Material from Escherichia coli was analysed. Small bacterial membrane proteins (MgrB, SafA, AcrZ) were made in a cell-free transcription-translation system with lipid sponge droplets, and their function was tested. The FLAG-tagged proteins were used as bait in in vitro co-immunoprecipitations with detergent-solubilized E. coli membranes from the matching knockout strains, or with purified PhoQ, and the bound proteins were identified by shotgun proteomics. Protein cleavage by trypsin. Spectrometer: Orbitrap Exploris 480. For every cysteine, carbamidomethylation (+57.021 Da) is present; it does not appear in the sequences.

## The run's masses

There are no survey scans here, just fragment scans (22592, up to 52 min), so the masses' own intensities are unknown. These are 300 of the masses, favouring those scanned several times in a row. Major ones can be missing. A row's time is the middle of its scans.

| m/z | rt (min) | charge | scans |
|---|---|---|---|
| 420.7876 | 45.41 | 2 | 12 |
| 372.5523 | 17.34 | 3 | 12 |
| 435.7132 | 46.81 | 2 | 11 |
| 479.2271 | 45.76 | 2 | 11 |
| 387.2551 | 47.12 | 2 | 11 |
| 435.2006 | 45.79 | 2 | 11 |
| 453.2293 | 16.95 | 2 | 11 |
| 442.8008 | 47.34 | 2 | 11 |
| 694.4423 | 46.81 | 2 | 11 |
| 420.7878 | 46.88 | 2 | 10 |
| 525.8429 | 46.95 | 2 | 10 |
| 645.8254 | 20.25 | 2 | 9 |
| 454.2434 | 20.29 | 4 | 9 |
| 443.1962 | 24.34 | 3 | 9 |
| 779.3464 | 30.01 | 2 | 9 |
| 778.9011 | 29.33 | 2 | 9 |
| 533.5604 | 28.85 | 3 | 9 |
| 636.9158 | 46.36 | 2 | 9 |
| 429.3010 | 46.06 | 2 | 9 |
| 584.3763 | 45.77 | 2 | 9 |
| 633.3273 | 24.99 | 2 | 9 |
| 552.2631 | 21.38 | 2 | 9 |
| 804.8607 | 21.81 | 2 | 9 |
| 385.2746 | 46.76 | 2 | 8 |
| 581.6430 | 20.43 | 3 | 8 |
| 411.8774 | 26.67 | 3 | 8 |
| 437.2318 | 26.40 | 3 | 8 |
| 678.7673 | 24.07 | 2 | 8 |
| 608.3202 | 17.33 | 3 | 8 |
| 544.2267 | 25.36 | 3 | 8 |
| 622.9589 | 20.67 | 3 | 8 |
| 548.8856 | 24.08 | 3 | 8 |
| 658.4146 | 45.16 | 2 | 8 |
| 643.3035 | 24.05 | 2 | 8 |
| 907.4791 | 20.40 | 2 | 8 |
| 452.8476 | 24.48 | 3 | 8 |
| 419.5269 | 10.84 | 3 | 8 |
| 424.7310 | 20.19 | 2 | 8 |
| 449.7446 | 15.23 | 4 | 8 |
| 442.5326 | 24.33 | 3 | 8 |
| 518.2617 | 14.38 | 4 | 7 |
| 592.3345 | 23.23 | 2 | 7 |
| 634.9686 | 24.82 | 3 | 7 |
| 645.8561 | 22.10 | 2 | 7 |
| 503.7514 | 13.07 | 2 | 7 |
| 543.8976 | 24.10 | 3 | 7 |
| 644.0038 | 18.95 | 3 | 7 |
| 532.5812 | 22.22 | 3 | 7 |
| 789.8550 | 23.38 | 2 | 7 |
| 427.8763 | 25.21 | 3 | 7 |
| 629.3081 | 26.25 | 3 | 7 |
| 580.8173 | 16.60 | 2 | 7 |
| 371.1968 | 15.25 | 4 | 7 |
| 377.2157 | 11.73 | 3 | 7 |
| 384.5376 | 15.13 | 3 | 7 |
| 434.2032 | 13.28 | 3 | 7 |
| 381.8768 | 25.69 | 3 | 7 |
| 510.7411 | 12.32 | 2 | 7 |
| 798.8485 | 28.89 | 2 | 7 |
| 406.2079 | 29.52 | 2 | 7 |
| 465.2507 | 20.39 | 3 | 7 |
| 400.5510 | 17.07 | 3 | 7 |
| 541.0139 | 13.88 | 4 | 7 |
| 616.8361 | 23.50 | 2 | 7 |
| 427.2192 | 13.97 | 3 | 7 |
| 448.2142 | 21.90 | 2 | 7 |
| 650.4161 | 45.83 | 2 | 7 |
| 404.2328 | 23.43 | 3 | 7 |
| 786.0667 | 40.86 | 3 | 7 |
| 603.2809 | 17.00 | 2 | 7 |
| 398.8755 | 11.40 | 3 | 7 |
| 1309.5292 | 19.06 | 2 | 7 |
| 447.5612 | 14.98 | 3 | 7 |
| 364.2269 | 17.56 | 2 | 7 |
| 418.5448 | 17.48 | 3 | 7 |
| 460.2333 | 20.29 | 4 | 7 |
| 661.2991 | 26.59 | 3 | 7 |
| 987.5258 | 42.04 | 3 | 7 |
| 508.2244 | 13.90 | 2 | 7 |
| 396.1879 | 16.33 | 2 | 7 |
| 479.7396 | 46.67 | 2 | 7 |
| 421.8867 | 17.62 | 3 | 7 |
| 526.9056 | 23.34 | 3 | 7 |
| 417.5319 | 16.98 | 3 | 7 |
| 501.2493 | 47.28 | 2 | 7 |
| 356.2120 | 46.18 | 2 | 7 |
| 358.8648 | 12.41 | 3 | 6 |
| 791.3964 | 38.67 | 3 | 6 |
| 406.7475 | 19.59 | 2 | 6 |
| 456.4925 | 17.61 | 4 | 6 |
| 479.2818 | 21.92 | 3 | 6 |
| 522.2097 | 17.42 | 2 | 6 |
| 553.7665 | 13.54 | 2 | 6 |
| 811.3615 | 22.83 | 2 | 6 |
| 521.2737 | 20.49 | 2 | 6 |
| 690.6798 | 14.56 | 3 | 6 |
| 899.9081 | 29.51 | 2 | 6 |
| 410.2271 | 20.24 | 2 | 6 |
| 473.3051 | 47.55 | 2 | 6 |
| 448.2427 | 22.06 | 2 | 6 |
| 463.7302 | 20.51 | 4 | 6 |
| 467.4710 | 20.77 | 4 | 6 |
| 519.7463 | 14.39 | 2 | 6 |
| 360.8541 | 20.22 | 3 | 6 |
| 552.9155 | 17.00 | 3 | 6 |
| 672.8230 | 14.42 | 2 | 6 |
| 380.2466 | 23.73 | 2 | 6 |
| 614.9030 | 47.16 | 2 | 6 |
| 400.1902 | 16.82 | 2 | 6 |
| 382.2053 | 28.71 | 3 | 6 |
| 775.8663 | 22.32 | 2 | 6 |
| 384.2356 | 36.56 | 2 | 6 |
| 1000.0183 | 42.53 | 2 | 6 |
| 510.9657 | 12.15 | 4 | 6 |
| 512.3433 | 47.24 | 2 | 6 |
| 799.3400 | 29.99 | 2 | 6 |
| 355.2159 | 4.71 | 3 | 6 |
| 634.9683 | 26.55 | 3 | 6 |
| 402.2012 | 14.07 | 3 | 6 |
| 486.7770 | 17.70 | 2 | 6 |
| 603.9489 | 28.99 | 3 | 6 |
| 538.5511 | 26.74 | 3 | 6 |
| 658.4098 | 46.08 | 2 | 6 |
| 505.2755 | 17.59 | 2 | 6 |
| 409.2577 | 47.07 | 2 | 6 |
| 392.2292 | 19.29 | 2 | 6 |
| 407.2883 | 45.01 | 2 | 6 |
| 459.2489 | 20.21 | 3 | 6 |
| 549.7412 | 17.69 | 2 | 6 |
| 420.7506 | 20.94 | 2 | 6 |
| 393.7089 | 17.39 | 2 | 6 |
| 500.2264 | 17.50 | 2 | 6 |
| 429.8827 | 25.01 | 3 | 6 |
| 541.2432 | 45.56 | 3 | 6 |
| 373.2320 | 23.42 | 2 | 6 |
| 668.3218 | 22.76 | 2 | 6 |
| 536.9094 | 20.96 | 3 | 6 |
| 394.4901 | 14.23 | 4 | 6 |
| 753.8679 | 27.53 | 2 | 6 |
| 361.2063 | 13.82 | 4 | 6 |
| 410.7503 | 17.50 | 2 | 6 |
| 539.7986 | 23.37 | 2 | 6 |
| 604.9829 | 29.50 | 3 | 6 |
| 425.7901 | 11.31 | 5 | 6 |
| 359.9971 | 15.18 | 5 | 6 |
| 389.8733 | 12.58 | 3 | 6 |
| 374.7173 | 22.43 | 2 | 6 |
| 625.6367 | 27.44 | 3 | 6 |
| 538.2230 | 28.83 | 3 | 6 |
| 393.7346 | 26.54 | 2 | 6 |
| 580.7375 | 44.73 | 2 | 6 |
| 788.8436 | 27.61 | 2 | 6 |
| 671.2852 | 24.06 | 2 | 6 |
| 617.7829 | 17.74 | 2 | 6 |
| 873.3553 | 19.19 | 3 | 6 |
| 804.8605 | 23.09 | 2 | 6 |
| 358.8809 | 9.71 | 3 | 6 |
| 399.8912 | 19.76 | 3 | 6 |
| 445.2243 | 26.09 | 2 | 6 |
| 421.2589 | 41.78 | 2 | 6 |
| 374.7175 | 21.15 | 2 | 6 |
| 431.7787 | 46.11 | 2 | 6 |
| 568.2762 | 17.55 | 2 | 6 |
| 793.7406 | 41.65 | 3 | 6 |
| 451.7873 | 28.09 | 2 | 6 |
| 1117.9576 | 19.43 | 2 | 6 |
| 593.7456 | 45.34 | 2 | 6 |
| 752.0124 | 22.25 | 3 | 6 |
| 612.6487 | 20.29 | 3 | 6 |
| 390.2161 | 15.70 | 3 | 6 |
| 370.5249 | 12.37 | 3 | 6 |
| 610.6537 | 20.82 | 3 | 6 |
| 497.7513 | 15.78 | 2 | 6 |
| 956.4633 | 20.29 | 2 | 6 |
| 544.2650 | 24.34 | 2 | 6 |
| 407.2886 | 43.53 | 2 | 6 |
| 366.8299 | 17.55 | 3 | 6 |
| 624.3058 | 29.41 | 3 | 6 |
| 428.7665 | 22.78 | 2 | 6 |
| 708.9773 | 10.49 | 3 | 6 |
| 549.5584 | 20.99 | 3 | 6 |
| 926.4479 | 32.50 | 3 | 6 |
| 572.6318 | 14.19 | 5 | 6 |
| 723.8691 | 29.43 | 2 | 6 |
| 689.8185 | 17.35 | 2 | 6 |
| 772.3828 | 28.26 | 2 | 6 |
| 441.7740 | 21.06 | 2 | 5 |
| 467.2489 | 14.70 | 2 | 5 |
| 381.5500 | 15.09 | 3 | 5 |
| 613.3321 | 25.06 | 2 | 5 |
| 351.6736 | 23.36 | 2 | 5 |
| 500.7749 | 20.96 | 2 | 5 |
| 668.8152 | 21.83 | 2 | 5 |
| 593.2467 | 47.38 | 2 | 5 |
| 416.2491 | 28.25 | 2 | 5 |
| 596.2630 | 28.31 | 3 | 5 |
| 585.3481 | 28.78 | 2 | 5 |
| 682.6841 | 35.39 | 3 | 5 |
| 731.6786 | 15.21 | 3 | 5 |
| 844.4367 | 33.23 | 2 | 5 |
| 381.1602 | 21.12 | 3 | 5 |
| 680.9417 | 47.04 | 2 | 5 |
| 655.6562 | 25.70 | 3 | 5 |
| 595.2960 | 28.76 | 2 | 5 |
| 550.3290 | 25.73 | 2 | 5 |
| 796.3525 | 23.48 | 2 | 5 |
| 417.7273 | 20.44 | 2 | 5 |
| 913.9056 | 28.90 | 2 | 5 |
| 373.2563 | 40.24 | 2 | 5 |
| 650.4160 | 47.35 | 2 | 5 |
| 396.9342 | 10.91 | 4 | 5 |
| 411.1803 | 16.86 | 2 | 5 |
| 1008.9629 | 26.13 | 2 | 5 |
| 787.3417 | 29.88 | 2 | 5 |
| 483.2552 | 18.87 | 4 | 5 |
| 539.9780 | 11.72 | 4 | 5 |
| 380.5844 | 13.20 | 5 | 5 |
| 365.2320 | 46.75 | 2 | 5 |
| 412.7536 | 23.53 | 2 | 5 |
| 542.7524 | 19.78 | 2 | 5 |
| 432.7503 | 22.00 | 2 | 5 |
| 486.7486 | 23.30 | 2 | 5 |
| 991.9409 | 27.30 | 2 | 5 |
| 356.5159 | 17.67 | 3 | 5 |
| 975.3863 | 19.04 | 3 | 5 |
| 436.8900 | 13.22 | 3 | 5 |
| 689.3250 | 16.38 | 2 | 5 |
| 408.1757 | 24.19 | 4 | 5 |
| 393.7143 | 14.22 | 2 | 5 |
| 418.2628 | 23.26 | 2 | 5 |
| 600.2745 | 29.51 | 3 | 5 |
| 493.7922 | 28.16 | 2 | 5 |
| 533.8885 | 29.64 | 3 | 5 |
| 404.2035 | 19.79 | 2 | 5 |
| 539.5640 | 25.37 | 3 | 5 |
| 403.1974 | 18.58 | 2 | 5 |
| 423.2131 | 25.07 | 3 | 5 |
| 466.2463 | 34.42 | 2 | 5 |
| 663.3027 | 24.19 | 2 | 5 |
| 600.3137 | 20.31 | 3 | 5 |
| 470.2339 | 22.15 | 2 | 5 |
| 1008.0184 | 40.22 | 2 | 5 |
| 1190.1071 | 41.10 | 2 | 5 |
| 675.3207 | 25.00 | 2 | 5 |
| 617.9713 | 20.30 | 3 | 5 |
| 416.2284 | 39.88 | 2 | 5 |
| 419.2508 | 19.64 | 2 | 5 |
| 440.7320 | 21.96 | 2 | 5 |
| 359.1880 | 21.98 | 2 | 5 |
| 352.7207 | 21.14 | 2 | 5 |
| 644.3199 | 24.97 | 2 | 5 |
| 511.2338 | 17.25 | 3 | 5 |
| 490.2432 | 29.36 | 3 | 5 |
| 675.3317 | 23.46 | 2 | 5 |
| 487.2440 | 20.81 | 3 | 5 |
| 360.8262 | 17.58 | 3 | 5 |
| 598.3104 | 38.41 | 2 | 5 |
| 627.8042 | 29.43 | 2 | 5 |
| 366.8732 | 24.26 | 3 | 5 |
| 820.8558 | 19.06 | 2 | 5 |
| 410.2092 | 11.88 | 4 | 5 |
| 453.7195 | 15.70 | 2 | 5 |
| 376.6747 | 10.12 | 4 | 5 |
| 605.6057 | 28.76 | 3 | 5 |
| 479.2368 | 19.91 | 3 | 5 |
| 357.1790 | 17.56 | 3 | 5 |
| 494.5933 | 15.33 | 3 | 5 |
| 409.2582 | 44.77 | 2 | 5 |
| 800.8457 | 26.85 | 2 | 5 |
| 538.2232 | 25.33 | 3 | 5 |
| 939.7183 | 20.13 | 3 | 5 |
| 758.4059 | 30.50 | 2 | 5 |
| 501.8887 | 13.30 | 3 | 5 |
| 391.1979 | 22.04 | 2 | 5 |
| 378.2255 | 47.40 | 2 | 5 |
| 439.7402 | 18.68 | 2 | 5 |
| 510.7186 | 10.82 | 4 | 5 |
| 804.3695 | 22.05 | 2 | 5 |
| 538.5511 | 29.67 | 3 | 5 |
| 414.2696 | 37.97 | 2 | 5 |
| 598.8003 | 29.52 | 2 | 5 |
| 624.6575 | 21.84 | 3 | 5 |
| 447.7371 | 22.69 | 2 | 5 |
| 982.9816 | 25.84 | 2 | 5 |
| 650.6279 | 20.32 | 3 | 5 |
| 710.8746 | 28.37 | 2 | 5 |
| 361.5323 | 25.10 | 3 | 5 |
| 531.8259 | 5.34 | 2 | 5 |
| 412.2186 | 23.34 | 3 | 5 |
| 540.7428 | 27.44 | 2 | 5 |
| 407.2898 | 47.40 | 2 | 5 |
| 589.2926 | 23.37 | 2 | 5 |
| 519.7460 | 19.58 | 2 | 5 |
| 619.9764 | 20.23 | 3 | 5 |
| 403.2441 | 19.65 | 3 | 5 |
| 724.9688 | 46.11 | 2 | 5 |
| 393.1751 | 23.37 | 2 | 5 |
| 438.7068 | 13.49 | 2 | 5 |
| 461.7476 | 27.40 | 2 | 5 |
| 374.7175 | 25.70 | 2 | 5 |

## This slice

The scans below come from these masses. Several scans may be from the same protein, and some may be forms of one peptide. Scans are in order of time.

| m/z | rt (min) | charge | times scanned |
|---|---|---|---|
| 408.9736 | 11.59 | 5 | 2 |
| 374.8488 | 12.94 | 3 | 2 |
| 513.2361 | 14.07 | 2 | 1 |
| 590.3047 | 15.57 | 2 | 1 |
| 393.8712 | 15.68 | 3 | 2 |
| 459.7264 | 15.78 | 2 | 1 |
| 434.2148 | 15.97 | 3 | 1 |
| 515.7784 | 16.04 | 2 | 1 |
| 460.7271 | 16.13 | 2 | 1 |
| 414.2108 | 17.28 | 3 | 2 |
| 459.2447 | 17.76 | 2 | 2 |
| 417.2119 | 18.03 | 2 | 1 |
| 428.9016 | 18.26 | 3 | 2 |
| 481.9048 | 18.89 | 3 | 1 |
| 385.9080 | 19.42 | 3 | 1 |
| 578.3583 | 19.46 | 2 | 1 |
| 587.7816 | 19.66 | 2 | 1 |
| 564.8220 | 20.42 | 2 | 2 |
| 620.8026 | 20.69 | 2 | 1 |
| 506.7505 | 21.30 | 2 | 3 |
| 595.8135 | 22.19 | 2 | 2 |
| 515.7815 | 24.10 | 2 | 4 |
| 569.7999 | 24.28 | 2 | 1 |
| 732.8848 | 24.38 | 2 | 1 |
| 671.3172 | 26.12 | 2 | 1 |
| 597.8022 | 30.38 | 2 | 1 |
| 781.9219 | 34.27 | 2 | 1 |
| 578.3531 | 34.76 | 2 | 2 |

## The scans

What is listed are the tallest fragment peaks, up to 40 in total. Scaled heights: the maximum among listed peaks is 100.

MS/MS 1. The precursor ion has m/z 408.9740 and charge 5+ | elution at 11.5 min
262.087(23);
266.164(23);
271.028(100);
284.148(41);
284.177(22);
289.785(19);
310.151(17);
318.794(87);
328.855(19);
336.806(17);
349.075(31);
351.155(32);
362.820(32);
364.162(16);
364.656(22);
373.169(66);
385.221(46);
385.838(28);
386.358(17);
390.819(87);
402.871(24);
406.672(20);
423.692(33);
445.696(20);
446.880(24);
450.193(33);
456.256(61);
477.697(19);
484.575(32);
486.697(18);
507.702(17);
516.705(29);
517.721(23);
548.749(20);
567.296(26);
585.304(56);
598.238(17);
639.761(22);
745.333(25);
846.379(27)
Suggested sequence: DEYERHN[Deamidated]SYTCEATHK
Confidence: 0.90
Identified fragments: 262.087 int TC, 266.164 y2-H2O, 284.148 y5-H2O++, 284.177 y2, 310.151 int ATH, 364.162 y6-H2O++, 364.656 y6-NH3++, 373.169 y6++, 385.221 y3, 406.672 b6-H2O++, 423.692 y7++, 450.193 y11+++, 456.256 y4, 507.702 b8-H2O++, 516.705 b8++, 548.749 y9++, 567.296 y5-H2O, 585.304 y5, 598.238 b9++, 639.761 b10-H2O++, 745.333 y6, 846.379 y7

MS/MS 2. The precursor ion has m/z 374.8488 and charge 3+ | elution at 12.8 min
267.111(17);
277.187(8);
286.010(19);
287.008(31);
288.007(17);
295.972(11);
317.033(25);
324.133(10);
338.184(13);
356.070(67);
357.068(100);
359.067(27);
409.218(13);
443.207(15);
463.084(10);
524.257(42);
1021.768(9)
Suggested sequence: HEGFKDAYR
Confidence: 0.90
Identified fragments: 267.111 b2, 324.133 b3, 338.184 y2, 409.218 y3

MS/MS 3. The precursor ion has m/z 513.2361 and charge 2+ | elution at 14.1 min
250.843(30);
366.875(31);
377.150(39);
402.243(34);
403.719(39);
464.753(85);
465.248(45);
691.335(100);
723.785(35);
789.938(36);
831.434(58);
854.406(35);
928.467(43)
Suggested sequence: GNYSSDLNR
Confidence: 0.80
Identified fragments: 402.243 y3, 691.335 y6, 854.406 y7

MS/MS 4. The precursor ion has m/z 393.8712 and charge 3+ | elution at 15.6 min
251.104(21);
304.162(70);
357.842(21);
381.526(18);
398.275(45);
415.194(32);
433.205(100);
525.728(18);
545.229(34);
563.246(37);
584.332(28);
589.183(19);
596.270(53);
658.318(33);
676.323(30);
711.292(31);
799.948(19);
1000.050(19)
Suggested sequence: GKVIADYEER
Confidence: 0.99
Identified fragments: 304.162 y2, 398.275 b4, 415.194 y3-H2O, 433.205 y3, 584.332 b6, 596.270 y4, 711.292 y5

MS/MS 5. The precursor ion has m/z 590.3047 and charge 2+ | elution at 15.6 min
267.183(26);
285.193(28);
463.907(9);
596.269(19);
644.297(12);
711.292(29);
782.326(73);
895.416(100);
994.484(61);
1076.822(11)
Suggested sequence: GKVIADYEER
Confidence: 0.99
Identified fragments: 267.183 b3-H2O, 285.193 b3, 596.269 y4, 711.292 y5, 782.326 y6, 895.416 y7, 994.484 y8

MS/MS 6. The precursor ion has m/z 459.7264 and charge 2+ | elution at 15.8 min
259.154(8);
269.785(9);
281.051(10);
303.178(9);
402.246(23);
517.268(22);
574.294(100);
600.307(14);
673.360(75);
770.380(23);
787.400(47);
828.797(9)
Suggested sequence: MNVGDVQR
Confidence: 0.99
Identified fragments: 303.178 y2, 402.246 y3, 517.268 y4, 574.294 y5, 673.360 y6, 770.380 y7-NH3, 787.400 y7

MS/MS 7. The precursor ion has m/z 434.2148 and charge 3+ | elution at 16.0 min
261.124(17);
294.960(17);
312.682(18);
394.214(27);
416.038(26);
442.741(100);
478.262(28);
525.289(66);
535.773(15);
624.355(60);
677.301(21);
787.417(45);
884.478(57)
Suggested sequence: TEDAPYVHNVR
Confidence: 0.99
Identified fragments: 261.124 int PY, 312.682 y5++, 394.214 y6++, 442.741 y7++, 478.262 y8++, 525.289 y4, 535.773 y9++, 624.355 y5, 787.417 y6, 884.478 y7

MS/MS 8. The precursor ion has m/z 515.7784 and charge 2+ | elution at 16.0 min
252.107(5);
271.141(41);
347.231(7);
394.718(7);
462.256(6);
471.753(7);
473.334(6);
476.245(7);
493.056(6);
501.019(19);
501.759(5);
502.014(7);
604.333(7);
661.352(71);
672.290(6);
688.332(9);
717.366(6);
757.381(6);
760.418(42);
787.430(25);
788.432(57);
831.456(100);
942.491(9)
Suggested sequence: AQAVGAADSLK
Confidence: 0.99
Identified fragments: 271.141 b3, 347.231 y3, 462.256 y4, 471.753 y10-NH3++, 604.333 y6, 661.352 y7, 760.418 y8, 831.456 y9, 942.491 y10-NH3

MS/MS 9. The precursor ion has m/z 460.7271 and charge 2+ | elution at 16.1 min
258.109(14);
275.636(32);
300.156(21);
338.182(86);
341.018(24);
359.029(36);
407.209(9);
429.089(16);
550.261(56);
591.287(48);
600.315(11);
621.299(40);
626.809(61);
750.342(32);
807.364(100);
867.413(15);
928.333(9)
Suggested sequence: LGEAPDYR
Confidence: 0.99
Identified fragments: 258.109 int GEA, 275.636 y4++, 300.156 b3, 338.182 y2, 550.261 y4, 621.299 y5, 750.342 y6, 807.364 y7

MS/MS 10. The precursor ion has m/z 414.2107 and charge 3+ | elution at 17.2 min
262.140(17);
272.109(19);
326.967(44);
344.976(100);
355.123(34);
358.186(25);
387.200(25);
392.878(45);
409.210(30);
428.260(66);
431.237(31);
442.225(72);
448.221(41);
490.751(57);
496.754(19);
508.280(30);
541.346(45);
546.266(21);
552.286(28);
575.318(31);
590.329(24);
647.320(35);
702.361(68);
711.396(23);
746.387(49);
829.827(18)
Suggested sequence: M[Oxidation]IPHVTHFDK
Confidence: 0.99
Identified fragments: 262.140 y2, 358.186 b3, 392.878 precursor-CH4SO+++, 409.210 y3, 442.225 y7++, 490.751 y8++, 546.266 y4, 647.320 y5, 746.387 y6

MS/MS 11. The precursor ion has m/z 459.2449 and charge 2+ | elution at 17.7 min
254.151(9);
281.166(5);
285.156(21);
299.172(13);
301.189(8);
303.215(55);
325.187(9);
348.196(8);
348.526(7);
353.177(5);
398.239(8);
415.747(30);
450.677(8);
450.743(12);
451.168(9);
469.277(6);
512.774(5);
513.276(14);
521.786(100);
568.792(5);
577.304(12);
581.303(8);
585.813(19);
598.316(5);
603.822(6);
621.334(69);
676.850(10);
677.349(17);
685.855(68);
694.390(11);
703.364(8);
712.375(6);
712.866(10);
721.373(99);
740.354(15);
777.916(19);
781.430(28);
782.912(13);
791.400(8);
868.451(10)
Suggested sequence: no confident match

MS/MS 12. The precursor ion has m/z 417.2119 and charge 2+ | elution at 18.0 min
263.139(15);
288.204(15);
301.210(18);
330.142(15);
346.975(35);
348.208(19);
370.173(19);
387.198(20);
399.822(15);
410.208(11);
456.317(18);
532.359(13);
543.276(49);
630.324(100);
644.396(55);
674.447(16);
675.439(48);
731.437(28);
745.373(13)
Suggested sequence: none found

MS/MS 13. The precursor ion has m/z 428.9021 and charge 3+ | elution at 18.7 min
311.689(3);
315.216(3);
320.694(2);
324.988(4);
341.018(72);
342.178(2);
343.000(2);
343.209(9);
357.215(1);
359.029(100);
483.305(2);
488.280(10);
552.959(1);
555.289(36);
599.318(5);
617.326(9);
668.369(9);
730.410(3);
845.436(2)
Suggested sequence: SRVPDLENQVK
Confidence: 0.99
Identified fragments: 315.216 a3, 342.178 int NQV, 343.209 b3, 357.215 y3-NH3, 488.280 y4, 555.289 b5, 599.318 y5-H2O, 617.326 y5, 668.369 b6, 730.410 y6, 845.436 y7

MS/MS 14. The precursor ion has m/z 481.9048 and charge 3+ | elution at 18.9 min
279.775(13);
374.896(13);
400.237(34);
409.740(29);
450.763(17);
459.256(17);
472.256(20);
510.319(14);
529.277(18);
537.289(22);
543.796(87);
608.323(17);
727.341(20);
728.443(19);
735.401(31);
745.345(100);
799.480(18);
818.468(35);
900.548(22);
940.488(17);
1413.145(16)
Suggested sequence: TFM[Oxidation]ETPLAHPQR
Confidence: 0.90
Identified fragments: 400.237 y3, 409.740 y7++, 537.289 y4, 608.323 y5, 818.468 y7

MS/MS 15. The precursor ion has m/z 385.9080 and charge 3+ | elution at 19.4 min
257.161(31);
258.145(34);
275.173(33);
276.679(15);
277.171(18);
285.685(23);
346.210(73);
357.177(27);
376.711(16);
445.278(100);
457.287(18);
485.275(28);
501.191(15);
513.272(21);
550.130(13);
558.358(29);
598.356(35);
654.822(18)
Suggested sequence: LKNELIVAQK
Confidence: 0.99
Identified fragments: 257.161 y2-H2O, 258.145 y2-NH3, 275.173 y2, 346.210 y3, 357.177 int NEL, 445.278 y4, 485.275 b4, 558.358 y5, 598.356 b5

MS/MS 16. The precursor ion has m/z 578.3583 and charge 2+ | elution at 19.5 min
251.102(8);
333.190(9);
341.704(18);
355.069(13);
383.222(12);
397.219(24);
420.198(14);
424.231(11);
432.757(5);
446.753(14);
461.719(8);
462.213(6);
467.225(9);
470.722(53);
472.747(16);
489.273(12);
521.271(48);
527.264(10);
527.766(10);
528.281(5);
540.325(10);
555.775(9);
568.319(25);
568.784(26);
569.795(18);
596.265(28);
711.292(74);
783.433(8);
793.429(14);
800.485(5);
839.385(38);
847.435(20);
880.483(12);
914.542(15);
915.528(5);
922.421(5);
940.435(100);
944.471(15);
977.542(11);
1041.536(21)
Suggested sequence: LKNELIVAQK
Confidence: 0.60
Identified fragments: 432.757 b8-NH3++, 800.485 y7, 914.542 y8

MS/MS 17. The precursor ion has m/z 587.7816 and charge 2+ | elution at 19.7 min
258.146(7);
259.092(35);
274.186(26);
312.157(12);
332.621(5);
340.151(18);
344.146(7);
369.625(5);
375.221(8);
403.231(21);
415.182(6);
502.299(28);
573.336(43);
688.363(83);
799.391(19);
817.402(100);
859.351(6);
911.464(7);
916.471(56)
Suggested sequence: EEVEDAVEVR
Confidence: 0.99
Identified fragments: 259.092 b2, 274.186 y2, 340.151 b3-H2O, 344.146 int VED, 403.231 y3, 415.182 int VEDA, 502.299 y4, 573.336 y5, 688.363 y6, 799.391 y7-H2O, 817.402 y7, 916.471 y8

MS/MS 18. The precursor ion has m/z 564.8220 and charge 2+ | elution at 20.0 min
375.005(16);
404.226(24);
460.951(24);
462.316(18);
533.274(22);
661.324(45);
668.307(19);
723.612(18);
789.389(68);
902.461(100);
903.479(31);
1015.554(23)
Suggested sequence: ILLQQETQR
Confidence: 0.99
Identified fragments: 404.226 y3, 533.274 y4, 661.324 y5, 789.389 y6, 902.461 y7, 1015.554 y8

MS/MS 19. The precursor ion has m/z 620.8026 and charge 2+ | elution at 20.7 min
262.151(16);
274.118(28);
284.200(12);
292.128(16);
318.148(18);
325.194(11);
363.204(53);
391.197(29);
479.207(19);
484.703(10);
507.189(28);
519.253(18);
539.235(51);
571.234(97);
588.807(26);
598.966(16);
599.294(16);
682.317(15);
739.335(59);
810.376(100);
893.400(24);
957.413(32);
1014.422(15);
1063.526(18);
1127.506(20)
Suggested sequence: LGLM[Oxidation]AGYQESR
Confidence: 0.99
Identified fragments: 262.151 y2, 284.200 b3, 292.128 int YQ, 318.148 int GLM[Oxidation], 391.197 y3, 479.207 y8++, 519.253 y4, 588.807 precursor-CH4SO++, 682.317 y5, 739.335 y6, 810.376 y7, 957.413 y8, 1063.526 y10-CH4SO, 1127.506 y10

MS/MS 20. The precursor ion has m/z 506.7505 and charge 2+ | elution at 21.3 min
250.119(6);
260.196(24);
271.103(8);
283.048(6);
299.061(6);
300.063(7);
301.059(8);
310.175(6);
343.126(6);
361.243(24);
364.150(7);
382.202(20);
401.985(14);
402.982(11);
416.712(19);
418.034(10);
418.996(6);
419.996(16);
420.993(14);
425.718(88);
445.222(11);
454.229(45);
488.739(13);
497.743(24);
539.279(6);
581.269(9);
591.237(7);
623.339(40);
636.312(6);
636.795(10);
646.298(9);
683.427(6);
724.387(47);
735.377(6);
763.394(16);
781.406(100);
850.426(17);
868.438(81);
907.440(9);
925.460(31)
Suggested sequence: no reliable match

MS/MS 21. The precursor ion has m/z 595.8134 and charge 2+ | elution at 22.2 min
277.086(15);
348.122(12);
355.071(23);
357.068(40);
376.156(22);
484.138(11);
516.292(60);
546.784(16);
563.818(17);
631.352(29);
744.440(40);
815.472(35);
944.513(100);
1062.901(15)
Suggested sequence: VM[Oxidation]EALNAASLR
Confidence: 0.90
Identified fragments: 277.086 int M[Oxidation]E, 348.122 int M[Oxidation]EA, 376.156 b3, 563.818 precursor-CH4SO++, 631.352 y6, 744.440 y7, 815.472 y8, 944.513 y9

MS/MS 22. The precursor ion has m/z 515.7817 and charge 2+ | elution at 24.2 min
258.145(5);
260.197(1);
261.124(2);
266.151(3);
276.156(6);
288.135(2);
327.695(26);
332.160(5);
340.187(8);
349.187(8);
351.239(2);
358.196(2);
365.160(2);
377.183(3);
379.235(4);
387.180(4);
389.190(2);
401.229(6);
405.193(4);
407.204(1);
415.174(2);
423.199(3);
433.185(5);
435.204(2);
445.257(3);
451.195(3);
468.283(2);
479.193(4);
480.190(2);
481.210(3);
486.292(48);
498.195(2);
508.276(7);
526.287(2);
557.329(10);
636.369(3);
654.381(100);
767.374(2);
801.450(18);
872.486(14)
Suggested sequence: unknown

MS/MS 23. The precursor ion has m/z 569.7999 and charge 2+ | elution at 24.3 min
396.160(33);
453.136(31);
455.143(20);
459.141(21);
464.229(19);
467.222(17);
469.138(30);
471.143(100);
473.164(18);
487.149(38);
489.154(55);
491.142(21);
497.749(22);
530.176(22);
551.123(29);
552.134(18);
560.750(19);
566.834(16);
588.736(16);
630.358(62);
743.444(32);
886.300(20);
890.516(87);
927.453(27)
Suggested sequence: TM[Oxidation]FIGGLQGAK
Confidence: 0.90
Identified fragments: 396.160 b3, 630.358 y7, 743.444 y8, 890.516 y9

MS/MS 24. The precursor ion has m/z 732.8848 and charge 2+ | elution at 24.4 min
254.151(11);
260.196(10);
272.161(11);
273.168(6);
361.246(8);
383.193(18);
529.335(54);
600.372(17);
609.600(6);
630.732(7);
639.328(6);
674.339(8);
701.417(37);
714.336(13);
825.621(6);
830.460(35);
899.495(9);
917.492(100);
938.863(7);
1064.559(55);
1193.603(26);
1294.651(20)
Suggested sequence: VATEFSETAPATLK
Confidence: 0.99
Identified fragments: 254.151 b3-H2O, 260.196 y2, 272.161 b3, 361.246 y3, 383.193 b4-H2O, 529.335 y5, 600.372 y6, 674.339 y13-H2O++, 701.417 y7, 830.460 y8, 917.492 y9, 1064.559 y10, 1193.603 y11, 1294.651 y12

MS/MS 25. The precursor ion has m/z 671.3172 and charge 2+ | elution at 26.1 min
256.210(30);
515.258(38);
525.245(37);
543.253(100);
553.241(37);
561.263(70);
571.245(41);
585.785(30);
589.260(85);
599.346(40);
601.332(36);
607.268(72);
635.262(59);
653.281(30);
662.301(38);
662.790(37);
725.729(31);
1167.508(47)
Suggested sequence: no peptide assigned

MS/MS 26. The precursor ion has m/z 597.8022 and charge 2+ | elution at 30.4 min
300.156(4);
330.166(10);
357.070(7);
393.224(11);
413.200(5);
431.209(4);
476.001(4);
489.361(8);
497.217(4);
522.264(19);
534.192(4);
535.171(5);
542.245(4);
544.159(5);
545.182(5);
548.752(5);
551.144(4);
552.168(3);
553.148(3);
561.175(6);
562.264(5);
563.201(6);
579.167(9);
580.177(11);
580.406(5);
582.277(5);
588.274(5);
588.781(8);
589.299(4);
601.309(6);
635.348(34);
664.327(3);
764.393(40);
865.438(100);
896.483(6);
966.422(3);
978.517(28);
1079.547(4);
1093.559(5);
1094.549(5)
Suggested sequence: TDITELEAFR
Confidence: 0.99
Identified fragments: 330.166 b3, 393.224 y3, 413.200 b4-H2O, 431.209 b4, 522.264 y4, 542.245 b5-H2O, 635.348 y5, 764.393 y6, 865.438 y7, 978.517 y8, 1093.559 y9

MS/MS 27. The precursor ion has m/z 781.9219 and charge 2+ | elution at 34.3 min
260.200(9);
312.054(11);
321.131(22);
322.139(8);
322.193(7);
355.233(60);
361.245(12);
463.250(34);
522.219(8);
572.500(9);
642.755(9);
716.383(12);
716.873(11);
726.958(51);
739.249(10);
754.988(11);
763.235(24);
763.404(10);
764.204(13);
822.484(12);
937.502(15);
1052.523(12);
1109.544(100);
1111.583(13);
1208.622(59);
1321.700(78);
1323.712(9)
Suggested sequence: IQLVGDDLFVTNTK
Confidence: 0.99
Identified fragments: 355.233 b3, 463.250 y4, 716.383 y13-H2O++, 716.873 y13-NH3++, 937.502 y8, 1052.523 y9, 1109.544 y10, 1208.622 y11, 1321.700 y12

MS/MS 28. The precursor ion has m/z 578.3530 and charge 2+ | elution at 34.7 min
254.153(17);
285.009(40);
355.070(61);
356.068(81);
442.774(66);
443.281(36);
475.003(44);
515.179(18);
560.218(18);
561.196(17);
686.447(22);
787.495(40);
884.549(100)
Suggested sequence: ASLPTIELALK
Confidence: 0.90
Identified fragments: 254.153 b3-H2O, 442.774 y8++, 686.447 y6, 787.495 y7, 884.549 y8

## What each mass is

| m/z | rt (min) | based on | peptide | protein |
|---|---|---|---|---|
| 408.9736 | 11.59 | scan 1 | DEYERHN[Deamidated]SYTCEATHK | - |
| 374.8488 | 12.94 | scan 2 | HEGFKDAYR | fadL |
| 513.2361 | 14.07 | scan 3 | GNYSSDLNR (uncertain) | fadL, if the peptide is right |
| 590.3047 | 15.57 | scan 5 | GKVIADYEER | glyS |
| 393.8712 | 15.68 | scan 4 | GKVIADYEER | glyS |
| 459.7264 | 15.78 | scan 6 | MNVGDVQR | fliF |
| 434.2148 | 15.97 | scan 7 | TEDAPYVHNVR | kup |
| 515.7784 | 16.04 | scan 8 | AQAVGAADSLK | cydD |
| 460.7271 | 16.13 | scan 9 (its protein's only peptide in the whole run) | LGEAPDYR | yidH (rests on one peptide) |
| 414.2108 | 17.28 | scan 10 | M[Oxidation]IPHVTHFDK | aceF |
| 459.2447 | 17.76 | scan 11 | unknown | - |
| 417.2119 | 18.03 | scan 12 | unknown | - |
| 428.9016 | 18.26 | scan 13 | SRVPDLENQVK | ygiM |
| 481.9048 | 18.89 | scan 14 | TFM[Oxidation]ETPLAHPQR | cydD |
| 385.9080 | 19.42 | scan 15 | LKNELIVAQK | ygiM |
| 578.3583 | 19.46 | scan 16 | LKNELIVAQK (uncertain) | ygiM, if the peptide is right |
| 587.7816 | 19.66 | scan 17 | EEVEDAVEVR | fliF |
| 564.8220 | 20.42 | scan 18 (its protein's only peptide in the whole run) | ILLQQETQR | ygfX (rests on one peptide) |
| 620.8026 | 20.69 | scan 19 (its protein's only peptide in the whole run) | LGLM[Oxidation]AGYQESR | ompT (rests on one peptide) |
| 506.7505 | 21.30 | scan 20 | unknown | - |
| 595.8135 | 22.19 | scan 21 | VM[Oxidation]EALNAASLR | cydD |
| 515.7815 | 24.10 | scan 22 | unknown | - |
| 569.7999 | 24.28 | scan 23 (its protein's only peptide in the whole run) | TM[Oxidation]FIGGLQGAK | ybjX (rests on one peptide) |
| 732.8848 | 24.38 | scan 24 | VATEFSETAPATLK | pgk |
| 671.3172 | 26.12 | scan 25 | unknown | - |
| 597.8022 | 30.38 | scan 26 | TDITELEAFR | aceF |
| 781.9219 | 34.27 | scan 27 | IQLVGDDLFVTNTK | eno |
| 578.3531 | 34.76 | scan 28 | ASLPTIELALK | pgk |

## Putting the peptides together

- Scans 6 and 17: 2 peptides of Flagellar M-ring protein (fliF, P25798). These scans cover residues 369-376 and 494-503 of its 552 residues.
- Scans 8, 14 and 21: 3 peptides of Glutathione/L-cysteine transport system ATP-binding/permease protein CydD (cydD, P29018). These scans cover residues 315-337 and 524-534 of its 588 residues.
- Scans 10 and 26: 2 peptides of Dihydrolipoyllysine-residue acetyltransferase component of pyruvate dehydrogenase complex (aceF, P06959). These scans cover residues 422-441 of its 630 residues.
- Scans 13 and 15: 2 peptides of Uncharacterized protein YgiM (ygiM, P0ADU0). These scans cover residues 93-103 and 144-153 of its 206 residues. Scan 16 may belong here too.
- Scans 24 and 28: 2 peptides of Phosphoglycerate kinase (pgk, Q8XD03). These scans cover residues 39-49 and 259-272 of its 387 residues.